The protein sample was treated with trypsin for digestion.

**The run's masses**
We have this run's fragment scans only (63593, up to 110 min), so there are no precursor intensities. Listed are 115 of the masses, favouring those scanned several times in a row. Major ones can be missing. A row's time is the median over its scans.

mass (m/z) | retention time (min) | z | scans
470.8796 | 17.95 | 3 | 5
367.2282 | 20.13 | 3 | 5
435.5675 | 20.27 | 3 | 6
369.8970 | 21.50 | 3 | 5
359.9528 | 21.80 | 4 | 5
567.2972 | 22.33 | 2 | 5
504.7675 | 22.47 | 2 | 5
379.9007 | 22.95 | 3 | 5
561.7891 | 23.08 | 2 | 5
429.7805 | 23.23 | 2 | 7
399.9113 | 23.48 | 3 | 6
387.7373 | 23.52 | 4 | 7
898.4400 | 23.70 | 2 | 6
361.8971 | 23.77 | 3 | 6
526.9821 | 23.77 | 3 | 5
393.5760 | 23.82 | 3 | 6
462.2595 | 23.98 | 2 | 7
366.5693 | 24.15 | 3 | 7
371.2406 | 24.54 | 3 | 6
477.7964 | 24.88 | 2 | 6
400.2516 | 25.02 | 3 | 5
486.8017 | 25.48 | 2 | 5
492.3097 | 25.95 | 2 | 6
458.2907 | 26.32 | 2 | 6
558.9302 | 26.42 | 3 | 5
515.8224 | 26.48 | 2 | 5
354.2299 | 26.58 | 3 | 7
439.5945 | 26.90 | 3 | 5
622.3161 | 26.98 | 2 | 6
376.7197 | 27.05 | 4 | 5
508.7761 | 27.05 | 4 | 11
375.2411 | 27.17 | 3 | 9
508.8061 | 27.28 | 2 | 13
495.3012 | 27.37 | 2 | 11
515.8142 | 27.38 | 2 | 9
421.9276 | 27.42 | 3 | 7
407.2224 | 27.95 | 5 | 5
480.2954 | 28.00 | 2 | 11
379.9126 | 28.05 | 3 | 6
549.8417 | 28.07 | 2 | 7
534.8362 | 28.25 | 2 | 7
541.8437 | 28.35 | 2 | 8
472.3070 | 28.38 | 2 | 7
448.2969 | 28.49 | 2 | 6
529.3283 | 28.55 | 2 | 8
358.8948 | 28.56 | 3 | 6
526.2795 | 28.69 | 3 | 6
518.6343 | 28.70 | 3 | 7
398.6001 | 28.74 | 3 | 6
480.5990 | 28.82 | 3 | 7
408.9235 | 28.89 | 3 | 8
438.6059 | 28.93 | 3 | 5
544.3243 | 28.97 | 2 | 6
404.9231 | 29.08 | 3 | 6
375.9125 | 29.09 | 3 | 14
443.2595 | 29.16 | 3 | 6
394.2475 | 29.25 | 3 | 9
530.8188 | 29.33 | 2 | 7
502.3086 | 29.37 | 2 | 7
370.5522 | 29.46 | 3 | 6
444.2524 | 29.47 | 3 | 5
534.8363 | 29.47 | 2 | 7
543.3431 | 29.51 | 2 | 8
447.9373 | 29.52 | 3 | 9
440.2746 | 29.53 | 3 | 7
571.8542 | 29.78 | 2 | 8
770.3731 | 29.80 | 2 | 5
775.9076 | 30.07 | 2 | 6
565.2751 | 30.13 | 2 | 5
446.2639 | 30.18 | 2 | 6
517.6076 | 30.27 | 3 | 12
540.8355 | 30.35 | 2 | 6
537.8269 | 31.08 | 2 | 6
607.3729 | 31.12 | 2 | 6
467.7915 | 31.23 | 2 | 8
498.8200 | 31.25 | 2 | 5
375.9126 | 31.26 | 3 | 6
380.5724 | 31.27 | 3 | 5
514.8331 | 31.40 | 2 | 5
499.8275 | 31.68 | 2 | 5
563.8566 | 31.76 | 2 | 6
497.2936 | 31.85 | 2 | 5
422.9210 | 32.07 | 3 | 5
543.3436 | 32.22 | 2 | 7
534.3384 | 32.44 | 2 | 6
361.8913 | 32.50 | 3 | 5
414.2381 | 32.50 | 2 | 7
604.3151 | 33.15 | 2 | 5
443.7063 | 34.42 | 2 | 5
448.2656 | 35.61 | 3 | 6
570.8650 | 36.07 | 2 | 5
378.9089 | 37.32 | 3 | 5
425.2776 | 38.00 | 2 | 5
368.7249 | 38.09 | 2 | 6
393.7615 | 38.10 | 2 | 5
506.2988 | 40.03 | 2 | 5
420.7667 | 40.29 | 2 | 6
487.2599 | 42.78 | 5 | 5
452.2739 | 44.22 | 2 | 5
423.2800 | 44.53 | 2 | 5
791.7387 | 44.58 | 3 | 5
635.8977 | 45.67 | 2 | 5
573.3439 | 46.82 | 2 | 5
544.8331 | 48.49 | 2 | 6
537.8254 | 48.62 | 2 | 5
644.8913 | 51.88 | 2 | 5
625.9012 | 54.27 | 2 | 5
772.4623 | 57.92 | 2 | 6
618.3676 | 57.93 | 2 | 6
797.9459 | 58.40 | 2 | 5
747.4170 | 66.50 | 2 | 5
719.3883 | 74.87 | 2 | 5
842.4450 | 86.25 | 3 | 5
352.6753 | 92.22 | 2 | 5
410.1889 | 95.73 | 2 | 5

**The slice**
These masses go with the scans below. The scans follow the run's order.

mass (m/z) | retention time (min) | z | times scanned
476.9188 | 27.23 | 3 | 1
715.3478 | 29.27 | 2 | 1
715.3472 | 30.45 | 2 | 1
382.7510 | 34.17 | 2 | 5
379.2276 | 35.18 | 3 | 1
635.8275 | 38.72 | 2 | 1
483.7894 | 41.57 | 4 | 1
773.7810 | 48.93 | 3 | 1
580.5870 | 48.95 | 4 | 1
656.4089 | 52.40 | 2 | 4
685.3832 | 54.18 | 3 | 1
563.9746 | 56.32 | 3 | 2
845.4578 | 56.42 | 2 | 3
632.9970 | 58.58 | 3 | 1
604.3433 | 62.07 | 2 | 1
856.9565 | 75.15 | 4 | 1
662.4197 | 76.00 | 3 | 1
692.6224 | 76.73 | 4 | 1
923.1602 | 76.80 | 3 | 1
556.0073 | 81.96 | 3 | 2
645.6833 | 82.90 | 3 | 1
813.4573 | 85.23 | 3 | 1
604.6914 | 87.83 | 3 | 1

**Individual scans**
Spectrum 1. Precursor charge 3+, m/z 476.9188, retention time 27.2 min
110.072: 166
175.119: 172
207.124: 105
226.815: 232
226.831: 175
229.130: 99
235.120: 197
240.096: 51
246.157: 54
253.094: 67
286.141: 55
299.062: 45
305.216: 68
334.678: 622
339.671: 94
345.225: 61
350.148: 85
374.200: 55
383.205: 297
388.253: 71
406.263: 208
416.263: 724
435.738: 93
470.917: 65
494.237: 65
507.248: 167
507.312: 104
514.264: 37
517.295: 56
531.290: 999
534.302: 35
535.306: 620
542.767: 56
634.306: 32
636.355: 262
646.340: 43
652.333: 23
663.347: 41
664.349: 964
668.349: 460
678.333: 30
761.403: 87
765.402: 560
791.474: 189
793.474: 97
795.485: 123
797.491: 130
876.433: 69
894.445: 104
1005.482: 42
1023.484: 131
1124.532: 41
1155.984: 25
Best hit: (+304.21)-TEEPHDAVAR
Certainty: secure, 99%
Peak identities: y(1)+ 175.119 | y(2)+ 246.157 | y(3)+ 345.225 | y(4)+ 416.263 | y(5)+ 531.290 | y(6)+ 668.349 | y(6)++ 334.678 | y(7)+ 765.402 | y(7)++ 383.205 | y(8)+ 894.445 | y(9)+ 1023.484 | b(1)+ 406.263 | b(2)+ 535.306 | b(3)+ 664.349 | b(4)+ 761.403 | b(6)++ 507.248 | b(7)++ 542.767 | y(2)-NH3+ 229.130 | y(5)-NH3+ 514.264 | y(7)-H2O++ 374.200 | y(8)-H2O+ 876.433 | y(9)-H2O+ 1005.482 | b(2)-H2O+ 517.295 | b(3)-H2O+ 646.340 | a(2)+ 507.312 | a(3)+ 636.355 | parent-H2O+++ 470.917 | internal PH-CO 207.124 | internal PH 235.120 | internal HD 253.094 | internal DAV 286.141 | internal PHD 350.148 | imm. H 110.072 | whole tag 305.216

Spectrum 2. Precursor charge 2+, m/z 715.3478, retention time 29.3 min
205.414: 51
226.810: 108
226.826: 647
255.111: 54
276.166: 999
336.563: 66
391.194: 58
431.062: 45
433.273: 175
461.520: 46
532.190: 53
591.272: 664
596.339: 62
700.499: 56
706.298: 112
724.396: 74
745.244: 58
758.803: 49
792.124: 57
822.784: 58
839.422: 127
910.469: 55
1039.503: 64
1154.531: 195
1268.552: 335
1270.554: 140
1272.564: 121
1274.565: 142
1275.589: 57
Best hit: (+304.21)-QYQN(+0.98)AEDTR
Certainty: secure, 99%
Peak identities: y(2)+ 276.166 | y(3)+ 391.194 | y(5)+ 591.272 | y(6)+ 706.298 | b(1)+ 433.273 | b(2)+ 596.339 | b(3)+ 724.396 | b(4)+ 839.422 | b(5)+ 910.469 | b(6)+ 1039.503 | b(7)+ 1154.531

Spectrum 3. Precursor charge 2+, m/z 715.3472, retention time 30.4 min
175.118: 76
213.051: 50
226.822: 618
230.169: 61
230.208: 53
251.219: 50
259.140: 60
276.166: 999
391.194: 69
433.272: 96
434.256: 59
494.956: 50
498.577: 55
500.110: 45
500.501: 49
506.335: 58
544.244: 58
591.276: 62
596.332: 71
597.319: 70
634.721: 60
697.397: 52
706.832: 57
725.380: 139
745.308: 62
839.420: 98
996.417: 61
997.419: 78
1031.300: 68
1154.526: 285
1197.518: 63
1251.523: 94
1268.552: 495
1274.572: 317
Same precursor as scan 2. A modification may sit on another residue here, which would move the fragments between the two sites. Recurring here: that scan's b(1)+, b(2)+, b(4)+, b(7)+, y(2)+, y(3)+ and y(5)+.
Best hit: (+304.21)-QYQ(+0.98)NAEDTR
Certainty: probable, 90%
Peak identities: y(1)+ 175.118 | y(2)+ 276.166 | y(3)+ 391.194 | y(5)+ 591.276 | y(8)+ 997.419 | b(1)+ 433.272 | b(2)+ 596.332 | b(3)+ 725.380 | b(4)+ 839.420 | b(7)+ 1154.526 | y(2)-NH3+ 259.140 | parent-NH3++ 706.832

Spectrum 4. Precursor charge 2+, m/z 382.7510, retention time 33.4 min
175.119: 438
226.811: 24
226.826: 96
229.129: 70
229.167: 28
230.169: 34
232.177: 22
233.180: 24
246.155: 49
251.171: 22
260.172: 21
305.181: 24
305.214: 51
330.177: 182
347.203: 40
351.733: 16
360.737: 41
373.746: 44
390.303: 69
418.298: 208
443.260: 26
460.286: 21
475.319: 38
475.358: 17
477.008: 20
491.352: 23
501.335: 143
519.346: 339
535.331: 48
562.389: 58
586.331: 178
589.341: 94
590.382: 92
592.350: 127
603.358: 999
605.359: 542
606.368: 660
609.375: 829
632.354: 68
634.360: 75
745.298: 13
Best hit: no reliable match

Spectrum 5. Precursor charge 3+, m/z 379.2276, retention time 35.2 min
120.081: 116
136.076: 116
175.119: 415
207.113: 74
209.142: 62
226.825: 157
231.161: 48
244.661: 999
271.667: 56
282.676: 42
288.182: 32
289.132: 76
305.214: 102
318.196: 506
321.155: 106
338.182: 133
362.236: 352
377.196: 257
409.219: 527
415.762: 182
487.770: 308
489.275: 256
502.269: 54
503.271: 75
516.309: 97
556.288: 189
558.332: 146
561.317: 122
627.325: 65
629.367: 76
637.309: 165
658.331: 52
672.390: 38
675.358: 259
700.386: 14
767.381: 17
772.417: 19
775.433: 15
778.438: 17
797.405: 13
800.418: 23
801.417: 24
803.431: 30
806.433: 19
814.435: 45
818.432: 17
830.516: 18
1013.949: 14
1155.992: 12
Best hit: (+304.21)-RNALAMR
Certainty: secure, 98%
Peak identities: y(1)+ 175.119 | y(3)+ 377.196 | y(5)+ 561.317 | y(6)+ 675.358 | y(6)++ 338.182 | b(1)++ 231.161 | b(2)++ 288.182 | b(5)+ 830.516 | b(5)++ 415.762 | y(2)-NH3+ 289.132 | y(6)-NH3+ 658.331 | b(2)-NH3+ 558.332 | b(3)-NH3+ 629.367 | whole tag 305.214

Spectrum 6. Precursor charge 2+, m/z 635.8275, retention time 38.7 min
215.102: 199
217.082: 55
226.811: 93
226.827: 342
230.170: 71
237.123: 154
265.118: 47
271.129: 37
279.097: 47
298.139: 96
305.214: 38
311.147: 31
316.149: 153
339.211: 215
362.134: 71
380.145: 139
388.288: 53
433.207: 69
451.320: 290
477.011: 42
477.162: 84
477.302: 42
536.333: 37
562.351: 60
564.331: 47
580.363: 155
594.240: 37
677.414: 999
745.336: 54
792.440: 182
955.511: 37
Best hit: VDTYDPEK(+304.21)
Certainty: secure, 99%
Peak identities: y(1)+ 451.320 | y(2)+ 580.363 | y(3)+ 677.414 | y(4)+ 792.440 | y(5)+ 955.511 | b(2)+ 215.102 | b(3)+ 316.149 | b(5)+ 594.240 | y(2)-H2O+ 562.351 | b(3)-H2O+ 298.139 | internal DT 217.082 | internal TY-CO 237.123 | internal TY 265.118 | internal YD 279.097 | internal DTY-H2O 362.134 | internal DTY 380.145 | whole tag 305.214

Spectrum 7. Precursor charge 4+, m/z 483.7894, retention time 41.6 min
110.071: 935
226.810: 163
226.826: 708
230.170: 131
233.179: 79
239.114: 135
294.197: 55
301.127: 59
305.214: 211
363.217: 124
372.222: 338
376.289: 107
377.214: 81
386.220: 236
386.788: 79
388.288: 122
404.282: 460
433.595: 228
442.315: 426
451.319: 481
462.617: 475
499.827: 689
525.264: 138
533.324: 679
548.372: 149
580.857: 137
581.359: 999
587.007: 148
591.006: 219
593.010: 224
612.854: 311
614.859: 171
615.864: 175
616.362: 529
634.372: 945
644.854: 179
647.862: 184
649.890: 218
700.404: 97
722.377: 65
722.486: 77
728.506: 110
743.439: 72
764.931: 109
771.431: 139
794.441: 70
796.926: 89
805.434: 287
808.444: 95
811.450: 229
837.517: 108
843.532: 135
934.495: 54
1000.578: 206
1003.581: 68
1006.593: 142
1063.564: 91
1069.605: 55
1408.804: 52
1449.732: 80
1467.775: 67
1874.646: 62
Best hit: (+304.21)-VQ(+0.98)THYDK(+304.21)K(+304.21)
Certainty: secure, 99%
Peak identities: y(1)+ 451.319 | y(2)++ 442.315 | y(3)++ 499.827 | y(4)++ 581.359 | y(5)++ 649.890 | y(5)+++ 433.595 | y(7)++ 764.931 | b(1)+ 404.282 | b(2)+ 533.324 | b(3)+ 634.372 | b(4)+ 771.431 | b(4)++ 386.220 | b(5)+ 934.495 | b(6)++ 525.264 | b(3)-H2O+ 616.362 | b(4)-H2O++ 377.214 | a(1)+ 376.289 | a(4)+ 743.439 | internal TH 239.114 | internal HY 301.127 | imm. H 110.071 | whole tag 305.214

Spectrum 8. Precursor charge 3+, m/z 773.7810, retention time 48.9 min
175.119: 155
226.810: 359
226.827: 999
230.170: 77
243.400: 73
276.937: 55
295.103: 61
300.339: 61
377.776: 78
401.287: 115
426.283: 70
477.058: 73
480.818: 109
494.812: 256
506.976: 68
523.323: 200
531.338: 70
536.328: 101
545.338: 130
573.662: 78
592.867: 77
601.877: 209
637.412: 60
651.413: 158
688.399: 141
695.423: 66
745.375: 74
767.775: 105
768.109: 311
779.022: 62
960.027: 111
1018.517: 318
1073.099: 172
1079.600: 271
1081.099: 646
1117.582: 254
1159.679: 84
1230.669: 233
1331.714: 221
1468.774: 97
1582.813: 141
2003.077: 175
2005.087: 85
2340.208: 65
Best hit: (+304.21)-K(+304.21)NHTIVSNESAEIIR
Certainty: secure, 99%
Peak identities: y(1)+ 175.119 | y(3)+ 401.287 | y(6)+ 688.399 | y(9)+ 1018.517 | y(10)+ 1117.582 | y(11)+ 1230.669 | y(12)+ 1331.714 | y(13)+ 1468.774 | y(14)+ 1582.813 | b(2)++ 426.283 | b(3)++ 494.812 | b(4)++ 545.338 | b(5)++ 601.877 | b(6)++ 651.413 | b(12)++ 960.027 | b(4)-H2O++ 536.328 | b(5)-H2O++ 592.867 | parent-H2O+++ 767.775 | parent-NH3+++ 768.109

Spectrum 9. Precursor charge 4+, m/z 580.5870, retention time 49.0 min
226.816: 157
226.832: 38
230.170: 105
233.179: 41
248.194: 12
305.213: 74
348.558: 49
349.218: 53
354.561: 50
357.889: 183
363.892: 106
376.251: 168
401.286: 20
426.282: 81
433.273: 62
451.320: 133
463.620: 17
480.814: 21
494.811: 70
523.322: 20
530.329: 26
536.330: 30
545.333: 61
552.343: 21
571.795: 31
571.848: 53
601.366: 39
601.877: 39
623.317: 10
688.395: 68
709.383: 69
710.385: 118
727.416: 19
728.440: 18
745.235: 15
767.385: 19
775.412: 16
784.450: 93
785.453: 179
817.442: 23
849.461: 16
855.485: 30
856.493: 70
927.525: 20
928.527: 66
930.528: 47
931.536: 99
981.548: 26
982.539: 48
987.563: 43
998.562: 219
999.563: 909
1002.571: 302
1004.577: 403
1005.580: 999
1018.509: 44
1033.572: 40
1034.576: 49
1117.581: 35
Same neutral mass as scan 8, at another charge and at about the same time. The peaks in common include that scan's b(2)++, b(3)++, b(4)++, b(5)++, y(3)+, y(6)+, y(9)+ and y(10)+.
Best hit: (+304.21)-K(+304.21)NHTIVSNESAEIIR
Certainty: probable, 90%
Peak identities: y(3)+ 401.286 | y(4)+ 530.329 | y(5)+ 601.366 | y(6)+ 688.395 | y(7)+ 817.442 | y(9)+ 1018.509 | y(10)+ 1117.581 | b(2)++ 426.282 | b(3)++ 494.811 | b(4)++ 545.333 | b(4)+++ 363.892 | b(5)++ 601.877 | b(7)+++ 463.620 | b(4)-H2O++ 536.330 | whole tag 305.213

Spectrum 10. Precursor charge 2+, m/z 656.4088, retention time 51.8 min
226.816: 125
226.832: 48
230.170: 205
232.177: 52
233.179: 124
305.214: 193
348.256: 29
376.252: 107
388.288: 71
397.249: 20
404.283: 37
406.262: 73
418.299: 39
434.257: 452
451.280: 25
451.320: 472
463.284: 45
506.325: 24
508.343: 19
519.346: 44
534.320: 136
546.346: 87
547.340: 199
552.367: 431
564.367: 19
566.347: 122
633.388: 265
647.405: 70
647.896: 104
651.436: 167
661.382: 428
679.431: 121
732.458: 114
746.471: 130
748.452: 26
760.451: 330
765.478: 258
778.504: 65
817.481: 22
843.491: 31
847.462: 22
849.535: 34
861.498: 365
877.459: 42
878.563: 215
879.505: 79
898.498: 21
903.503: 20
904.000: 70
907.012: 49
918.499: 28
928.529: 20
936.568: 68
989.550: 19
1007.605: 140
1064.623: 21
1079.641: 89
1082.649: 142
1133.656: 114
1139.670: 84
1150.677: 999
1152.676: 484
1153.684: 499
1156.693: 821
Best hit: (+304.21)-ASAVIDK(+304.21)
Certainty: secure, 99%
Peak identities: y(1)+ 451.320 | y(2)+ 566.347 | y(3)+ 679.431 | y(4)+ 778.504 | y(5)+ 849.535 | y(6)+ 936.568 | b(1)+ 376.252 | b(2)+ 463.284 | b(3)+ 534.320 | b(4)+ 633.388 | b(5)+ 746.471 | b(6)+ 861.498 | b(6)-H2O+ 843.491 | a(1)+ 348.256 | a(3)+ 506.325 | parent-H2O++ 647.405 | parent-NH3++ 647.896 | whole tag 305.214

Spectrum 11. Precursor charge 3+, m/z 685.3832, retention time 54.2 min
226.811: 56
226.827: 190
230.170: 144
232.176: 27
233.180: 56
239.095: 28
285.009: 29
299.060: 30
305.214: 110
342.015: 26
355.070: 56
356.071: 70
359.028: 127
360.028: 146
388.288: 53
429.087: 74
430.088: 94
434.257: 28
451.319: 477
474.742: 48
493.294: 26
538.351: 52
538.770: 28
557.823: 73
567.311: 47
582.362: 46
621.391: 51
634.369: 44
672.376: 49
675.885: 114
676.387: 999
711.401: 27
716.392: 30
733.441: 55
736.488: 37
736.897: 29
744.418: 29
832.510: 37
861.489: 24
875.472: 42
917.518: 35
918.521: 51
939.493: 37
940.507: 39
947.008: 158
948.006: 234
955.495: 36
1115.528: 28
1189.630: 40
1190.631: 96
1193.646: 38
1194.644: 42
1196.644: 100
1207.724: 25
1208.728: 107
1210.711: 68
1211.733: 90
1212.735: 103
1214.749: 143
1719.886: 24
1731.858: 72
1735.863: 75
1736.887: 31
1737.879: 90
Best hit: (+304.21)-FDK(+304.21)DQTEMK(+304.21)
Certainty: probable, 90%
Peak identities: y(1)+ 451.319 | y(2)+ 582.362 | y(3)+ 711.401 | y(5)+ 940.507 | y(7)++ 744.418 | b(2)+ 567.311 | b(4)++ 557.823 | b(6)++ 672.376 | b(7)++ 736.897 | whole tag 305.214

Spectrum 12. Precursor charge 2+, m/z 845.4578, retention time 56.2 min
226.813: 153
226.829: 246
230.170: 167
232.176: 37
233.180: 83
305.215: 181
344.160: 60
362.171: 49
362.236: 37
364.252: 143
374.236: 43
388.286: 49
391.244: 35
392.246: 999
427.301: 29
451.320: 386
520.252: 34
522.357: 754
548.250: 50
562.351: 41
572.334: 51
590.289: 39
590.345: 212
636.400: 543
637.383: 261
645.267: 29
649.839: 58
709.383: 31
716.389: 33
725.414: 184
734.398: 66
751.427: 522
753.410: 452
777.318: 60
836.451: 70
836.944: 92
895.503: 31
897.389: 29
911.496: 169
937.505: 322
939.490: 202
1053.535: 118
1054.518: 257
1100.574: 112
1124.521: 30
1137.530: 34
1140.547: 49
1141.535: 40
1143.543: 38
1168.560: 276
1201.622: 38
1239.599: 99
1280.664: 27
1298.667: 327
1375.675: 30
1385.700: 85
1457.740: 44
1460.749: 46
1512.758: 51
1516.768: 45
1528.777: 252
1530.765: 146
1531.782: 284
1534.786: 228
Best hit: (+304.21)-SPTYWNN(+0.98)AK(+304.21)
Certainty: favoured, 65%
Other contenders: (+304.21)-SPTYWN(+0.98)NAK(+304.21) (outside chance, 35%)
The peaks do not settle the modification site.
Peak identities for the first candidate: y(1)+ 451.320 | y(2)+ 522.357 | y(3)+ 637.383 | y(4)+ 751.427 | y(5)+ 937.505 | y(6)+ 1100.574 | y(7)+ 1201.622 | y(8)+ 1298.667 | y(8)++ 649.839 | b(1)+ 392.246 | b(3)+ 590.345 | b(4)+ 753.410 | b(5)+ 939.490 | b(6)+ 1053.535 | b(7)+ 1168.560 | b(8)+ 1239.599 | y(4)-NH3+ 734.398 | y(8)-H2O+ 1280.664 | b(3)-H2O+ 572.334 | a(1)+ 364.252 | a(3)+ 562.351 | a(4)+ 725.414 | a(5)+ 911.496 | parent-H2O++ 836.451 | parent-NH3++ 836.944 | internal PTY-H2O 344.160 | internal PTY 362.171 | internal PTYW 548.250 | internal PTYWNN(+0.98) 777.318 | whole tag 305.215

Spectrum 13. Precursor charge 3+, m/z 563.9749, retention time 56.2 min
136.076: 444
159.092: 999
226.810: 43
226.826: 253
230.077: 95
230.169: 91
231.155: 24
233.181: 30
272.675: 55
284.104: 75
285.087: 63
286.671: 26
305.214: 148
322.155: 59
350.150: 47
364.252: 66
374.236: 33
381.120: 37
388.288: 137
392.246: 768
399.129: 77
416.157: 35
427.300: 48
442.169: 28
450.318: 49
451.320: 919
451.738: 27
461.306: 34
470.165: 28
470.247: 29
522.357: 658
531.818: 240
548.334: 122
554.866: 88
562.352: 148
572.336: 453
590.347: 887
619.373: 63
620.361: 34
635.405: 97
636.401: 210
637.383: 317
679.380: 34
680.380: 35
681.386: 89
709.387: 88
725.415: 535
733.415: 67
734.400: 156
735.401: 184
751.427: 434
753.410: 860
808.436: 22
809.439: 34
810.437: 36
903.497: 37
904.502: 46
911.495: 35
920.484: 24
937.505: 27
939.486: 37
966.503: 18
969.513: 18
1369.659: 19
Best hit: (+304.21)-SPTYWNN(+0.98)AK(+304.21)
Certainty: probable, 85%
Other contenders: (+304.21)-SPTYWN(+0.98)NAK(+304.21) (outside chance, 15%)
The peaks do not settle the modification site.
Peak identities for the first candidate: y(1)+ 451.320 | y(2)+ 522.357 | y(3)+ 637.383 | y(4)+ 751.427 | y(5)+ 937.505 | b(1)+ 392.246 | b(3)+ 590.347 | b(4)+ 753.410 | b(5)+ 939.486 | y(3)-H2O+ 619.373 | y(3)-NH3+ 620.361 | y(4)-H2O+ 733.415 | y(4)-NH3+ 734.400 | y(5)-NH3+ 920.484 | b(3)-H2O+ 572.336 | b(4)-H2O+ 735.401 | a(1)+ 364.252 | a(2)+ 461.306 | a(3)+ 562.352 | a(4)+ 725.415 | a(5)+ 911.495 | internal NN(+0.98) 230.077 | internal YW-CO 322.155 | internal YW 350.150 | internal WNN(+0.98) 416.157 | imm. Y 136.076 | imm. W 159.092 | whole tag 305.214

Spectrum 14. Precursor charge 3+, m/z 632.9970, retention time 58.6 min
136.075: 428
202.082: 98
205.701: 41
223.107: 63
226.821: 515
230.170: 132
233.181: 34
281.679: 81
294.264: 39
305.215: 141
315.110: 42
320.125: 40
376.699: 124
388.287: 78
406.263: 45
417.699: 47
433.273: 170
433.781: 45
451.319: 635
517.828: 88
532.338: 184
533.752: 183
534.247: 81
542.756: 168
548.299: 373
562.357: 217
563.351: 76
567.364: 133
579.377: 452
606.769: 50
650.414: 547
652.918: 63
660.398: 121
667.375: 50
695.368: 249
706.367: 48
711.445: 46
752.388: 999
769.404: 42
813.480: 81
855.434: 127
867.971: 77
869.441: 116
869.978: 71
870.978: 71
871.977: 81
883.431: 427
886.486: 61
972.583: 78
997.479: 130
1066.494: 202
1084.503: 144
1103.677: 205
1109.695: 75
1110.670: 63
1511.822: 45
Best hit: (+304.21)-QDFGMNSYAQK(+304.21)
Certainty: secure, 99%
Peak identities: y(1)+ 451.319 | y(2)+ 579.377 | y(3)+ 650.414 | y(4)+ 813.480 | b(1)+ 433.273 | b(2)+ 548.299 | b(3)+ 695.368 | b(4)+ 752.388 | b(5)+ 883.431 | b(6)+ 997.479 | b(7)+ 1084.503 | y(2)-NH3++ 281.679 | b(7)-H2O+ 1066.494 | a(3)+ 667.375 | a(5)+ 855.434 | internal NS 202.082 | internal DFG 320.125 | imm. Y 136.075 | whole tag 305.215

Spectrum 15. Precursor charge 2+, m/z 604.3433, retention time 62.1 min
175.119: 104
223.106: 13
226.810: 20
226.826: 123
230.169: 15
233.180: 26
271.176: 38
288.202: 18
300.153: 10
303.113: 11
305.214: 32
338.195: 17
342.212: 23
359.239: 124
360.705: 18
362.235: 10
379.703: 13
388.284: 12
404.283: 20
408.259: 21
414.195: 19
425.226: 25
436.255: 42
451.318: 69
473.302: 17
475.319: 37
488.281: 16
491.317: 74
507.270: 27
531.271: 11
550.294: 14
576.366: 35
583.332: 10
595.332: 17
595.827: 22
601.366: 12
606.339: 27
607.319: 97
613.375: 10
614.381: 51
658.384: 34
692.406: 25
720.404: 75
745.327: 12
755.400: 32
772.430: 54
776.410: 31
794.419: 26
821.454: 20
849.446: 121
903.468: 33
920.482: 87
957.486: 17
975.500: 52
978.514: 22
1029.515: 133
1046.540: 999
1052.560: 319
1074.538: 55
Best hit: (+304.21)-MNGLEALR
Certainty: secure, 99%
Peak identities: y(1)+ 175.119 | y(2)+ 288.202 | y(3)+ 359.239 | y(4)+ 488.281 | y(5)+ 601.366 | y(6)+ 658.384 | y(7)+ 772.430 | b(1)+ 436.255 | b(2)+ 550.294 | b(3)+ 607.319 | b(4)+ 720.404 | b(5)+ 849.446 | b(6)+ 920.482 | y(2)-NH3+ 271.176 | y(3)-NH3+ 342.212 | y(7)-NH3+ 755.400 | a(1)+ 408.259 | a(4)+ 692.406 | a(5)+ 821.454 | parent-H2O++ 595.332 | parent-NH3++ 595.827 | internal GLE 300.153 | internal NGLE 414.195 | whole tag 305.214

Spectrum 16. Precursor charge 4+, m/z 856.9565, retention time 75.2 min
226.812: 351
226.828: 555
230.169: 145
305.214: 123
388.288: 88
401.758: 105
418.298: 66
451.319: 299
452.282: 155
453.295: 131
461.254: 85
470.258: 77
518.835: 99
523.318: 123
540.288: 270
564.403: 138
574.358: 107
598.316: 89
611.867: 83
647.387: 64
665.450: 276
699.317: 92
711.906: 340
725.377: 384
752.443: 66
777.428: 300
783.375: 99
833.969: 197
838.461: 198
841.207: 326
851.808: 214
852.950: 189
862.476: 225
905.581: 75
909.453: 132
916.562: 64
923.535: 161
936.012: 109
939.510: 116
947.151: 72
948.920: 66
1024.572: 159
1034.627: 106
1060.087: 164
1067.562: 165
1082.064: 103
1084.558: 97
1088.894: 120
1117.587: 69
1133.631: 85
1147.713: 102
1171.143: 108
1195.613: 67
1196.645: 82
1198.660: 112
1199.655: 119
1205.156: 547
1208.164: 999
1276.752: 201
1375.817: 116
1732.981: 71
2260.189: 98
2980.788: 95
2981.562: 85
Best hit: (+304.21)-IK(+304.21)GEGEAEMLGFYEAM(+15.99)QNHTIK(+304.21)
Certainty: secure, 99%
Peak identities: y(1)+ 451.319 | y(2)+ 564.403 | y(3)+ 665.450 | y(4)++ 401.758 | b(1)+ 418.298 | b(4)++ 518.835 | b(6)++ 611.867 | b(7)++ 647.387 | b(8)++ 711.906 | b(9)++ 777.428 | b(10)++ 833.969 | b(11)++ 862.476 | b(12)++ 936.012 | b(14)++ 1082.064 | b(15)++ 1117.587 | whole tag 305.214
Likely co-fragmented peptide: (+304.21)-FASDITQQVELEQAVK(+304.21)R, 3+, precursor 857.49. Ions: b(2)+ 523.318 | b(4)+ 725.377 | b(5)+ 838.461 | y(5)+ 905.581 | b(6)+ 939.510 | y(6)+ 1034.627 | b(7)+ 1067.562 | y(7)+ 1147.713 | y(8)+ 1276.752 | y(9)+ 1375.817 | y(12)+ 1732.981

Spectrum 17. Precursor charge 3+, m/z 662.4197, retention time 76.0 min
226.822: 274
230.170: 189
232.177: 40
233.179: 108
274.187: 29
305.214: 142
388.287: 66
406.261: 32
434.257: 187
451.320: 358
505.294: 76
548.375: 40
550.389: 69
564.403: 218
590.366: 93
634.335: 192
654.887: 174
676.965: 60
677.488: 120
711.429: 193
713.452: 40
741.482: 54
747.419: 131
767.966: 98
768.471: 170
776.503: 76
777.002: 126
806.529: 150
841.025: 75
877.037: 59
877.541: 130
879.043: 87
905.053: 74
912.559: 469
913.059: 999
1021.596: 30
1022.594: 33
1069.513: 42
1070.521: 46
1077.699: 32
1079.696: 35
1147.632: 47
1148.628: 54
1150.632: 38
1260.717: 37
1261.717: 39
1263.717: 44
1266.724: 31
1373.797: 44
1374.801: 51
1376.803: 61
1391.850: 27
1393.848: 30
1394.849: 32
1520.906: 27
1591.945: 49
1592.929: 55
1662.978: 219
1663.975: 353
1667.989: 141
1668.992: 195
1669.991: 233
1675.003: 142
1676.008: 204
Best hit: (+304.21)-EAEIK(+304.21)ELLK(+304.21)
Certainty: secure, 99%
Peak identities: y(1)+ 451.320 | y(2)+ 564.403 | y(3)+ 677.488 | y(4)+ 806.529 | y(8)++ 776.503 | b(1)+ 434.257 | b(2)+ 505.294 | b(3)+ 634.335 | b(4)+ 747.419 | b(5)++ 590.366 | b(6)++ 654.887 | b(7)++ 711.429 | b(8)++ 767.966 | a(1)+ 406.261 | whole tag 305.214 | b(8)++ isotope 768.471 | y(8)++ isotope 777.002

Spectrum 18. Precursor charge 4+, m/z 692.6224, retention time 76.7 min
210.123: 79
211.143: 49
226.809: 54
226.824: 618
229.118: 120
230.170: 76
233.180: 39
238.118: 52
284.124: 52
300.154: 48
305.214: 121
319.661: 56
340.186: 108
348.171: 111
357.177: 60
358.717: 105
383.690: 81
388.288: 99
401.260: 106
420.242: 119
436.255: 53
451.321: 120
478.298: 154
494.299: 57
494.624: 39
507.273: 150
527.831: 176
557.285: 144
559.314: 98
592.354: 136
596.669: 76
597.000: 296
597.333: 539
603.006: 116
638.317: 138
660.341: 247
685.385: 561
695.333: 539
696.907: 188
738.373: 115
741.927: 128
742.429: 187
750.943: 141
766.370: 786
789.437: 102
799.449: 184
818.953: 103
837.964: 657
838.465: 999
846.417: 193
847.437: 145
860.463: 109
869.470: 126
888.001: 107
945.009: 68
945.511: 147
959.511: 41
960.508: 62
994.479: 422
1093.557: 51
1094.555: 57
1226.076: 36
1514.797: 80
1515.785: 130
Best hit: (+304.21)-DSMGAIDVPADK(+304.21)LWGAQTQR
Certainty: secure, 99%
Peak identities: y(6)+ 660.341 | y(7)+ 846.417 | y(8)+ 959.511 | y(11)++ 789.437 | y(12)++ 837.964 | y(14)++ 945.009 | b(1)+ 420.242 | b(2)+ 507.273 | b(3)+ 638.317 | b(4)+ 695.333 | b(5)+ 766.370 | b(7)+ 994.479 | b(8)+ 1093.557 | a(5)+ 738.373 | internal PAD 284.124 | internal AID 300.154 | internal GAID 357.177 | whole tag 305.214 | y(12)++ isotope 838.465 | y(14)++ isotope 945.511 | b(8)+ isotope 1094.555

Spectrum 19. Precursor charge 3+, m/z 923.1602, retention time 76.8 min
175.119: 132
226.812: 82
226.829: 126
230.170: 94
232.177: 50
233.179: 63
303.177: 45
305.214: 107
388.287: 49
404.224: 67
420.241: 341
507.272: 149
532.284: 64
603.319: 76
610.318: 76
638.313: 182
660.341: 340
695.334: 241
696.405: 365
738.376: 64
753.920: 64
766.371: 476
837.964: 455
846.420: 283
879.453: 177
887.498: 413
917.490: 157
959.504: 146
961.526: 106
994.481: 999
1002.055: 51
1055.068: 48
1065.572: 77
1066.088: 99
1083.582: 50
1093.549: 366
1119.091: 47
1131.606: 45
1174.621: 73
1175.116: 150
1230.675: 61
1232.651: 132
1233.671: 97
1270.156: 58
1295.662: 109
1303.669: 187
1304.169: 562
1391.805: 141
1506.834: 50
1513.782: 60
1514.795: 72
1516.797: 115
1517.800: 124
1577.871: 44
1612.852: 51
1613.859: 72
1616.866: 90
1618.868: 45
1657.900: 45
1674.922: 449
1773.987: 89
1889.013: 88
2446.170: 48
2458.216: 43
Same neutral mass as scan 18, at another charge and at about the same time. The peaks in common include that scan's b(4)+, b(5)+, b(7)+, b(8)+, y(6)+, y(7)+, y(8)+ and y(12)++.
Best hit: (+304.21)-DSMGAIDVPADK(+304.21)LWGAQTQR
Certainty: secure, 99%
Peak identities: y(1)+ 175.119 | y(2)+ 303.177 | y(3)+ 404.224 | y(4)+ 532.284 | y(5)+ 603.319 | y(6)+ 660.341 | y(7)+ 846.420 | y(8)+ 959.504 | y(9)+ 1391.805 | y(9)++ 696.405 | y(10)+ 1506.834 | y(10)++ 753.920 | y(11)+ 1577.871 | y(12)+ 1674.922 | y(12)++ 837.964 | y(13)+ 1773.987 | y(13)++ 887.498 | y(14)+ 1889.013 | y(19)++ 1174.621 | b(1)+ 420.241 | b(2)+ 507.272 | b(3)+ 638.313 | b(4)+ 695.334 | b(5)+ 766.371 | b(6)+ 879.453 | b(7)+ 994.481 | b(8)+ 1093.549 | b(13)++ 961.526 | y(12)-NH3+ 1657.900 | a(3)+ 610.318 | a(5)+ 738.376 | parent-NH3+++ 917.490 | whole tag 305.214 | y(19)++ isotope 1175.116

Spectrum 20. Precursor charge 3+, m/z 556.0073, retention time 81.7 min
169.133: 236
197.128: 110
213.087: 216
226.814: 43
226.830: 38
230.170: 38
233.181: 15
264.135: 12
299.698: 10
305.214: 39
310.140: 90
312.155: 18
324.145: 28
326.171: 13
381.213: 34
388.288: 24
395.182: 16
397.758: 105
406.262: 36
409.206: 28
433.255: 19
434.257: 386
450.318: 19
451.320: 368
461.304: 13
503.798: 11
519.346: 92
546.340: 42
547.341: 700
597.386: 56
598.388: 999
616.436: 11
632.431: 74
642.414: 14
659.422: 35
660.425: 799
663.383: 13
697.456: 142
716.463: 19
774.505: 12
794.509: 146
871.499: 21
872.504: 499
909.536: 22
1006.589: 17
Best hit: (+304.21)-EIIPDPVFK(+304.21)
Certainty: secure, 99%
Peak identities: y(1)+ 451.320 | y(2)+ 598.388 | y(2)++ 299.698 | y(3)+ 697.456 | y(4)+ 794.509 | y(4)++ 397.758 | y(5)+ 909.536 | y(6)+ 1006.589 | y(6)++ 503.798 | b(1)+ 434.257 | b(2)+ 547.341 | b(3)+ 660.425 | b(5)+ 872.504 | b(3)-H2O+ 642.414 | a(1)+ 406.262 | a(2)+ 519.346 | a(3)+ 632.431 | internal PV-CO 169.133 | internal PV 197.128 | internal PD 213.087 | internal PDP 310.140 | internal DPV 312.155 | internal IPD 326.171 | internal PDPV 409.206 | whole tag 305.214

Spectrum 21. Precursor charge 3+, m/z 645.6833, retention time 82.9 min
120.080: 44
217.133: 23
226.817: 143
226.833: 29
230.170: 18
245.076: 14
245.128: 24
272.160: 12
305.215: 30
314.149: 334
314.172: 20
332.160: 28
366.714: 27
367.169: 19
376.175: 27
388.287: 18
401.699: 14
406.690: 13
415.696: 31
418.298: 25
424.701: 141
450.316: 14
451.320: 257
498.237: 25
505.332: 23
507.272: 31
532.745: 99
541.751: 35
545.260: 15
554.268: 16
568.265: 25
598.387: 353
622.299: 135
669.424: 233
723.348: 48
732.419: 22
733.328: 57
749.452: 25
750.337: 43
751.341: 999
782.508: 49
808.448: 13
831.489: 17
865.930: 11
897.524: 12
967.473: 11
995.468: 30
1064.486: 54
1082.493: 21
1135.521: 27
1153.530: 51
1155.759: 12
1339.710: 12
Best hit: (+304.21)-SDDEPFSALAFK(+304.21)
Certainty: secure, 99%
Peak identities: y(1)+ 451.320 | y(2)+ 598.387 | y(3)+ 669.424 | y(4)+ 782.508 | b(2)+ 507.272 | b(3)+ 622.299 | b(4)+ 751.341 | b(6)+ 995.468 | b(7)+ 1082.493 | b(8)+ 1153.530 | b(4)-H2O+ 733.328 | b(7)-H2O+ 1064.486 | b(8)-H2O+ 1135.521 | a(4)+ 723.348 | a(6)+ 967.473 | internal PF-CO 217.133 | internal DE 245.076 | internal PF 245.128 | internal SAL 272.160 | internal PFS-H2O 314.149 | internal PFS 332.160 | imm. F 120.080 | whole tag 305.215

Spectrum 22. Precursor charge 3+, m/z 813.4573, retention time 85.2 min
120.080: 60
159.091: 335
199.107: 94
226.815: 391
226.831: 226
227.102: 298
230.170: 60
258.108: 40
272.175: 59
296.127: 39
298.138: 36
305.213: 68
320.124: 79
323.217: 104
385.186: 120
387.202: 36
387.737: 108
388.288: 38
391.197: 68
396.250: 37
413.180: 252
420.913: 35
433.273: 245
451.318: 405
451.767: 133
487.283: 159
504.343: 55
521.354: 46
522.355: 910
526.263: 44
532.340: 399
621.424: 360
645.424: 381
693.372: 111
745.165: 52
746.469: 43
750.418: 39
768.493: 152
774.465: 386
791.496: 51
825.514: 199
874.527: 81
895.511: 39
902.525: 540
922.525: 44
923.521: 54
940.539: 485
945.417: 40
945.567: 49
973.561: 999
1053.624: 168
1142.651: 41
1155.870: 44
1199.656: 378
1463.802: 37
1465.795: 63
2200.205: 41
Best hit: (+304.21)-QVLEQAPEWLN(+0.98)GFVAK(+304.21)
Certainty: secure, 99%
Peak identities: y(1)+ 451.318 | y(2)+ 522.355 | y(3)+ 621.424 | y(4)+ 768.493 | y(5)+ 825.514 | y(6)+ 940.539 | y(7)+ 1053.624 | y(10)+ 1465.795 | b(1)+ 433.273 | b(2)+ 532.340 | b(3)+ 645.424 | b(4)+ 774.465 | b(5)+ 902.525 | b(6)+ 973.561 | b(8)+ 1199.656 | y(6)-NH3+ 923.521 | a(2)+ 504.343 | a(4)+ 746.469 | a(5)+ 874.527 | a(6)+ 945.567 | internal PE-CO 199.107 | internal PE 227.102 | internal EQ 258.108 | internal APE 298.138 | internal N(+0.98)GF 320.124 | internal PEW 413.180 | internal PEWL 526.263 | imm. F 120.080 | imm. W 159.091 | whole tag 305.213

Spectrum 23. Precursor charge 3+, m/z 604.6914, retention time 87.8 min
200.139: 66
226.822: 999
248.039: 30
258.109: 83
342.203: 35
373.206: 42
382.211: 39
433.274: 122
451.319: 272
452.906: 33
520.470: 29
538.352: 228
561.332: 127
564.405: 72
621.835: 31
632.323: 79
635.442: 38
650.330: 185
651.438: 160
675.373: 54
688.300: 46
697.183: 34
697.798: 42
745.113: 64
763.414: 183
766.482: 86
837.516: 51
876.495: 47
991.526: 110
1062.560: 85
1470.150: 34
Best hit: (+304.21)-DETILDAVLSK(+304.21)
Certainty: secure, 99%
Peak identities: y(1)+ 451.319 | y(2)+ 538.352 | y(3)+ 651.438 | b(3)+ 650.330 | b(4)+ 763.414 | b(5)+ 876.495 | b(6)+ 991.526 | b(7)+ 1062.560 | b(3)-H2O+ 632.323 | internal ILD 342.203

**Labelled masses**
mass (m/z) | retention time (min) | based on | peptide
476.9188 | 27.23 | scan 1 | (+304.21)-TEEPHDAVAR
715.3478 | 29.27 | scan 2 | (+304.21)-QYQN(+0.98)AEDTR
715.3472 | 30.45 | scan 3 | (+304.21)-QYQ(+0.98)NAEDTR
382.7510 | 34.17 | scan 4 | unlabelled
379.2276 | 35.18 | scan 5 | (+304.21)-RNALAMR
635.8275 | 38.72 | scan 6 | VDTYDPEK(+304.21)
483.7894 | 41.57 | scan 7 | (+304.21)-VQ(+0.98)THYDK(+304.21)K(+304.21)
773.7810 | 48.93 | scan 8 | (+304.21)-K(+304.21)NHTIVSNESAEIIR
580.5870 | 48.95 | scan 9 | (+304.21)-K(+304.21)NHTIVSNESAEIIR
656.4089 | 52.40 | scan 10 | (+304.21)-ASAVIDK(+304.21)
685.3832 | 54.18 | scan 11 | (+304.21)-FDK(+304.21)DQTEMK(+304.21)
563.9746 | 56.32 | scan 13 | (+304.21)-SPTYWNN(+0.98)AK(+304.21) (site uncertain)
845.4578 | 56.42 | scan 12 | (+304.21)-SPTYWNN(+0.98)AK(+304.21) (site uncertain)
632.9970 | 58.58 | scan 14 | (+304.21)-QDFGMNSYAQK(+304.21)
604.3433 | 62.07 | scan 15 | (+304.21)-MNGLEALR
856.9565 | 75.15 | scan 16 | (+304.21)-IK(+304.21)GEGEAEMLGFYEAM(+15.99)QNHTIK(+304.21)
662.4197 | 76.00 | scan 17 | (+304.21)-EAEIK(+304.21)ELLK(+304.21)
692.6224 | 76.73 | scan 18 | (+304.21)-DSMGAIDVPADK(+304.21)LWGAQTQR
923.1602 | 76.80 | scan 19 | (+304.21)-DSMGAIDVPADK(+304.21)LWGAQTQR
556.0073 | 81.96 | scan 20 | (+304.21)-EIIPDPVFK(+304.21)
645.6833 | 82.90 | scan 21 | (+304.21)-SDDEPFSALAFK(+304.21)
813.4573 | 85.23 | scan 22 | (+304.21)-QVLEQAPEWLN(+0.98)GFVAK(+304.21)
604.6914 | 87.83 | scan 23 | (+304.21)-DETILDAVLSK(+304.21)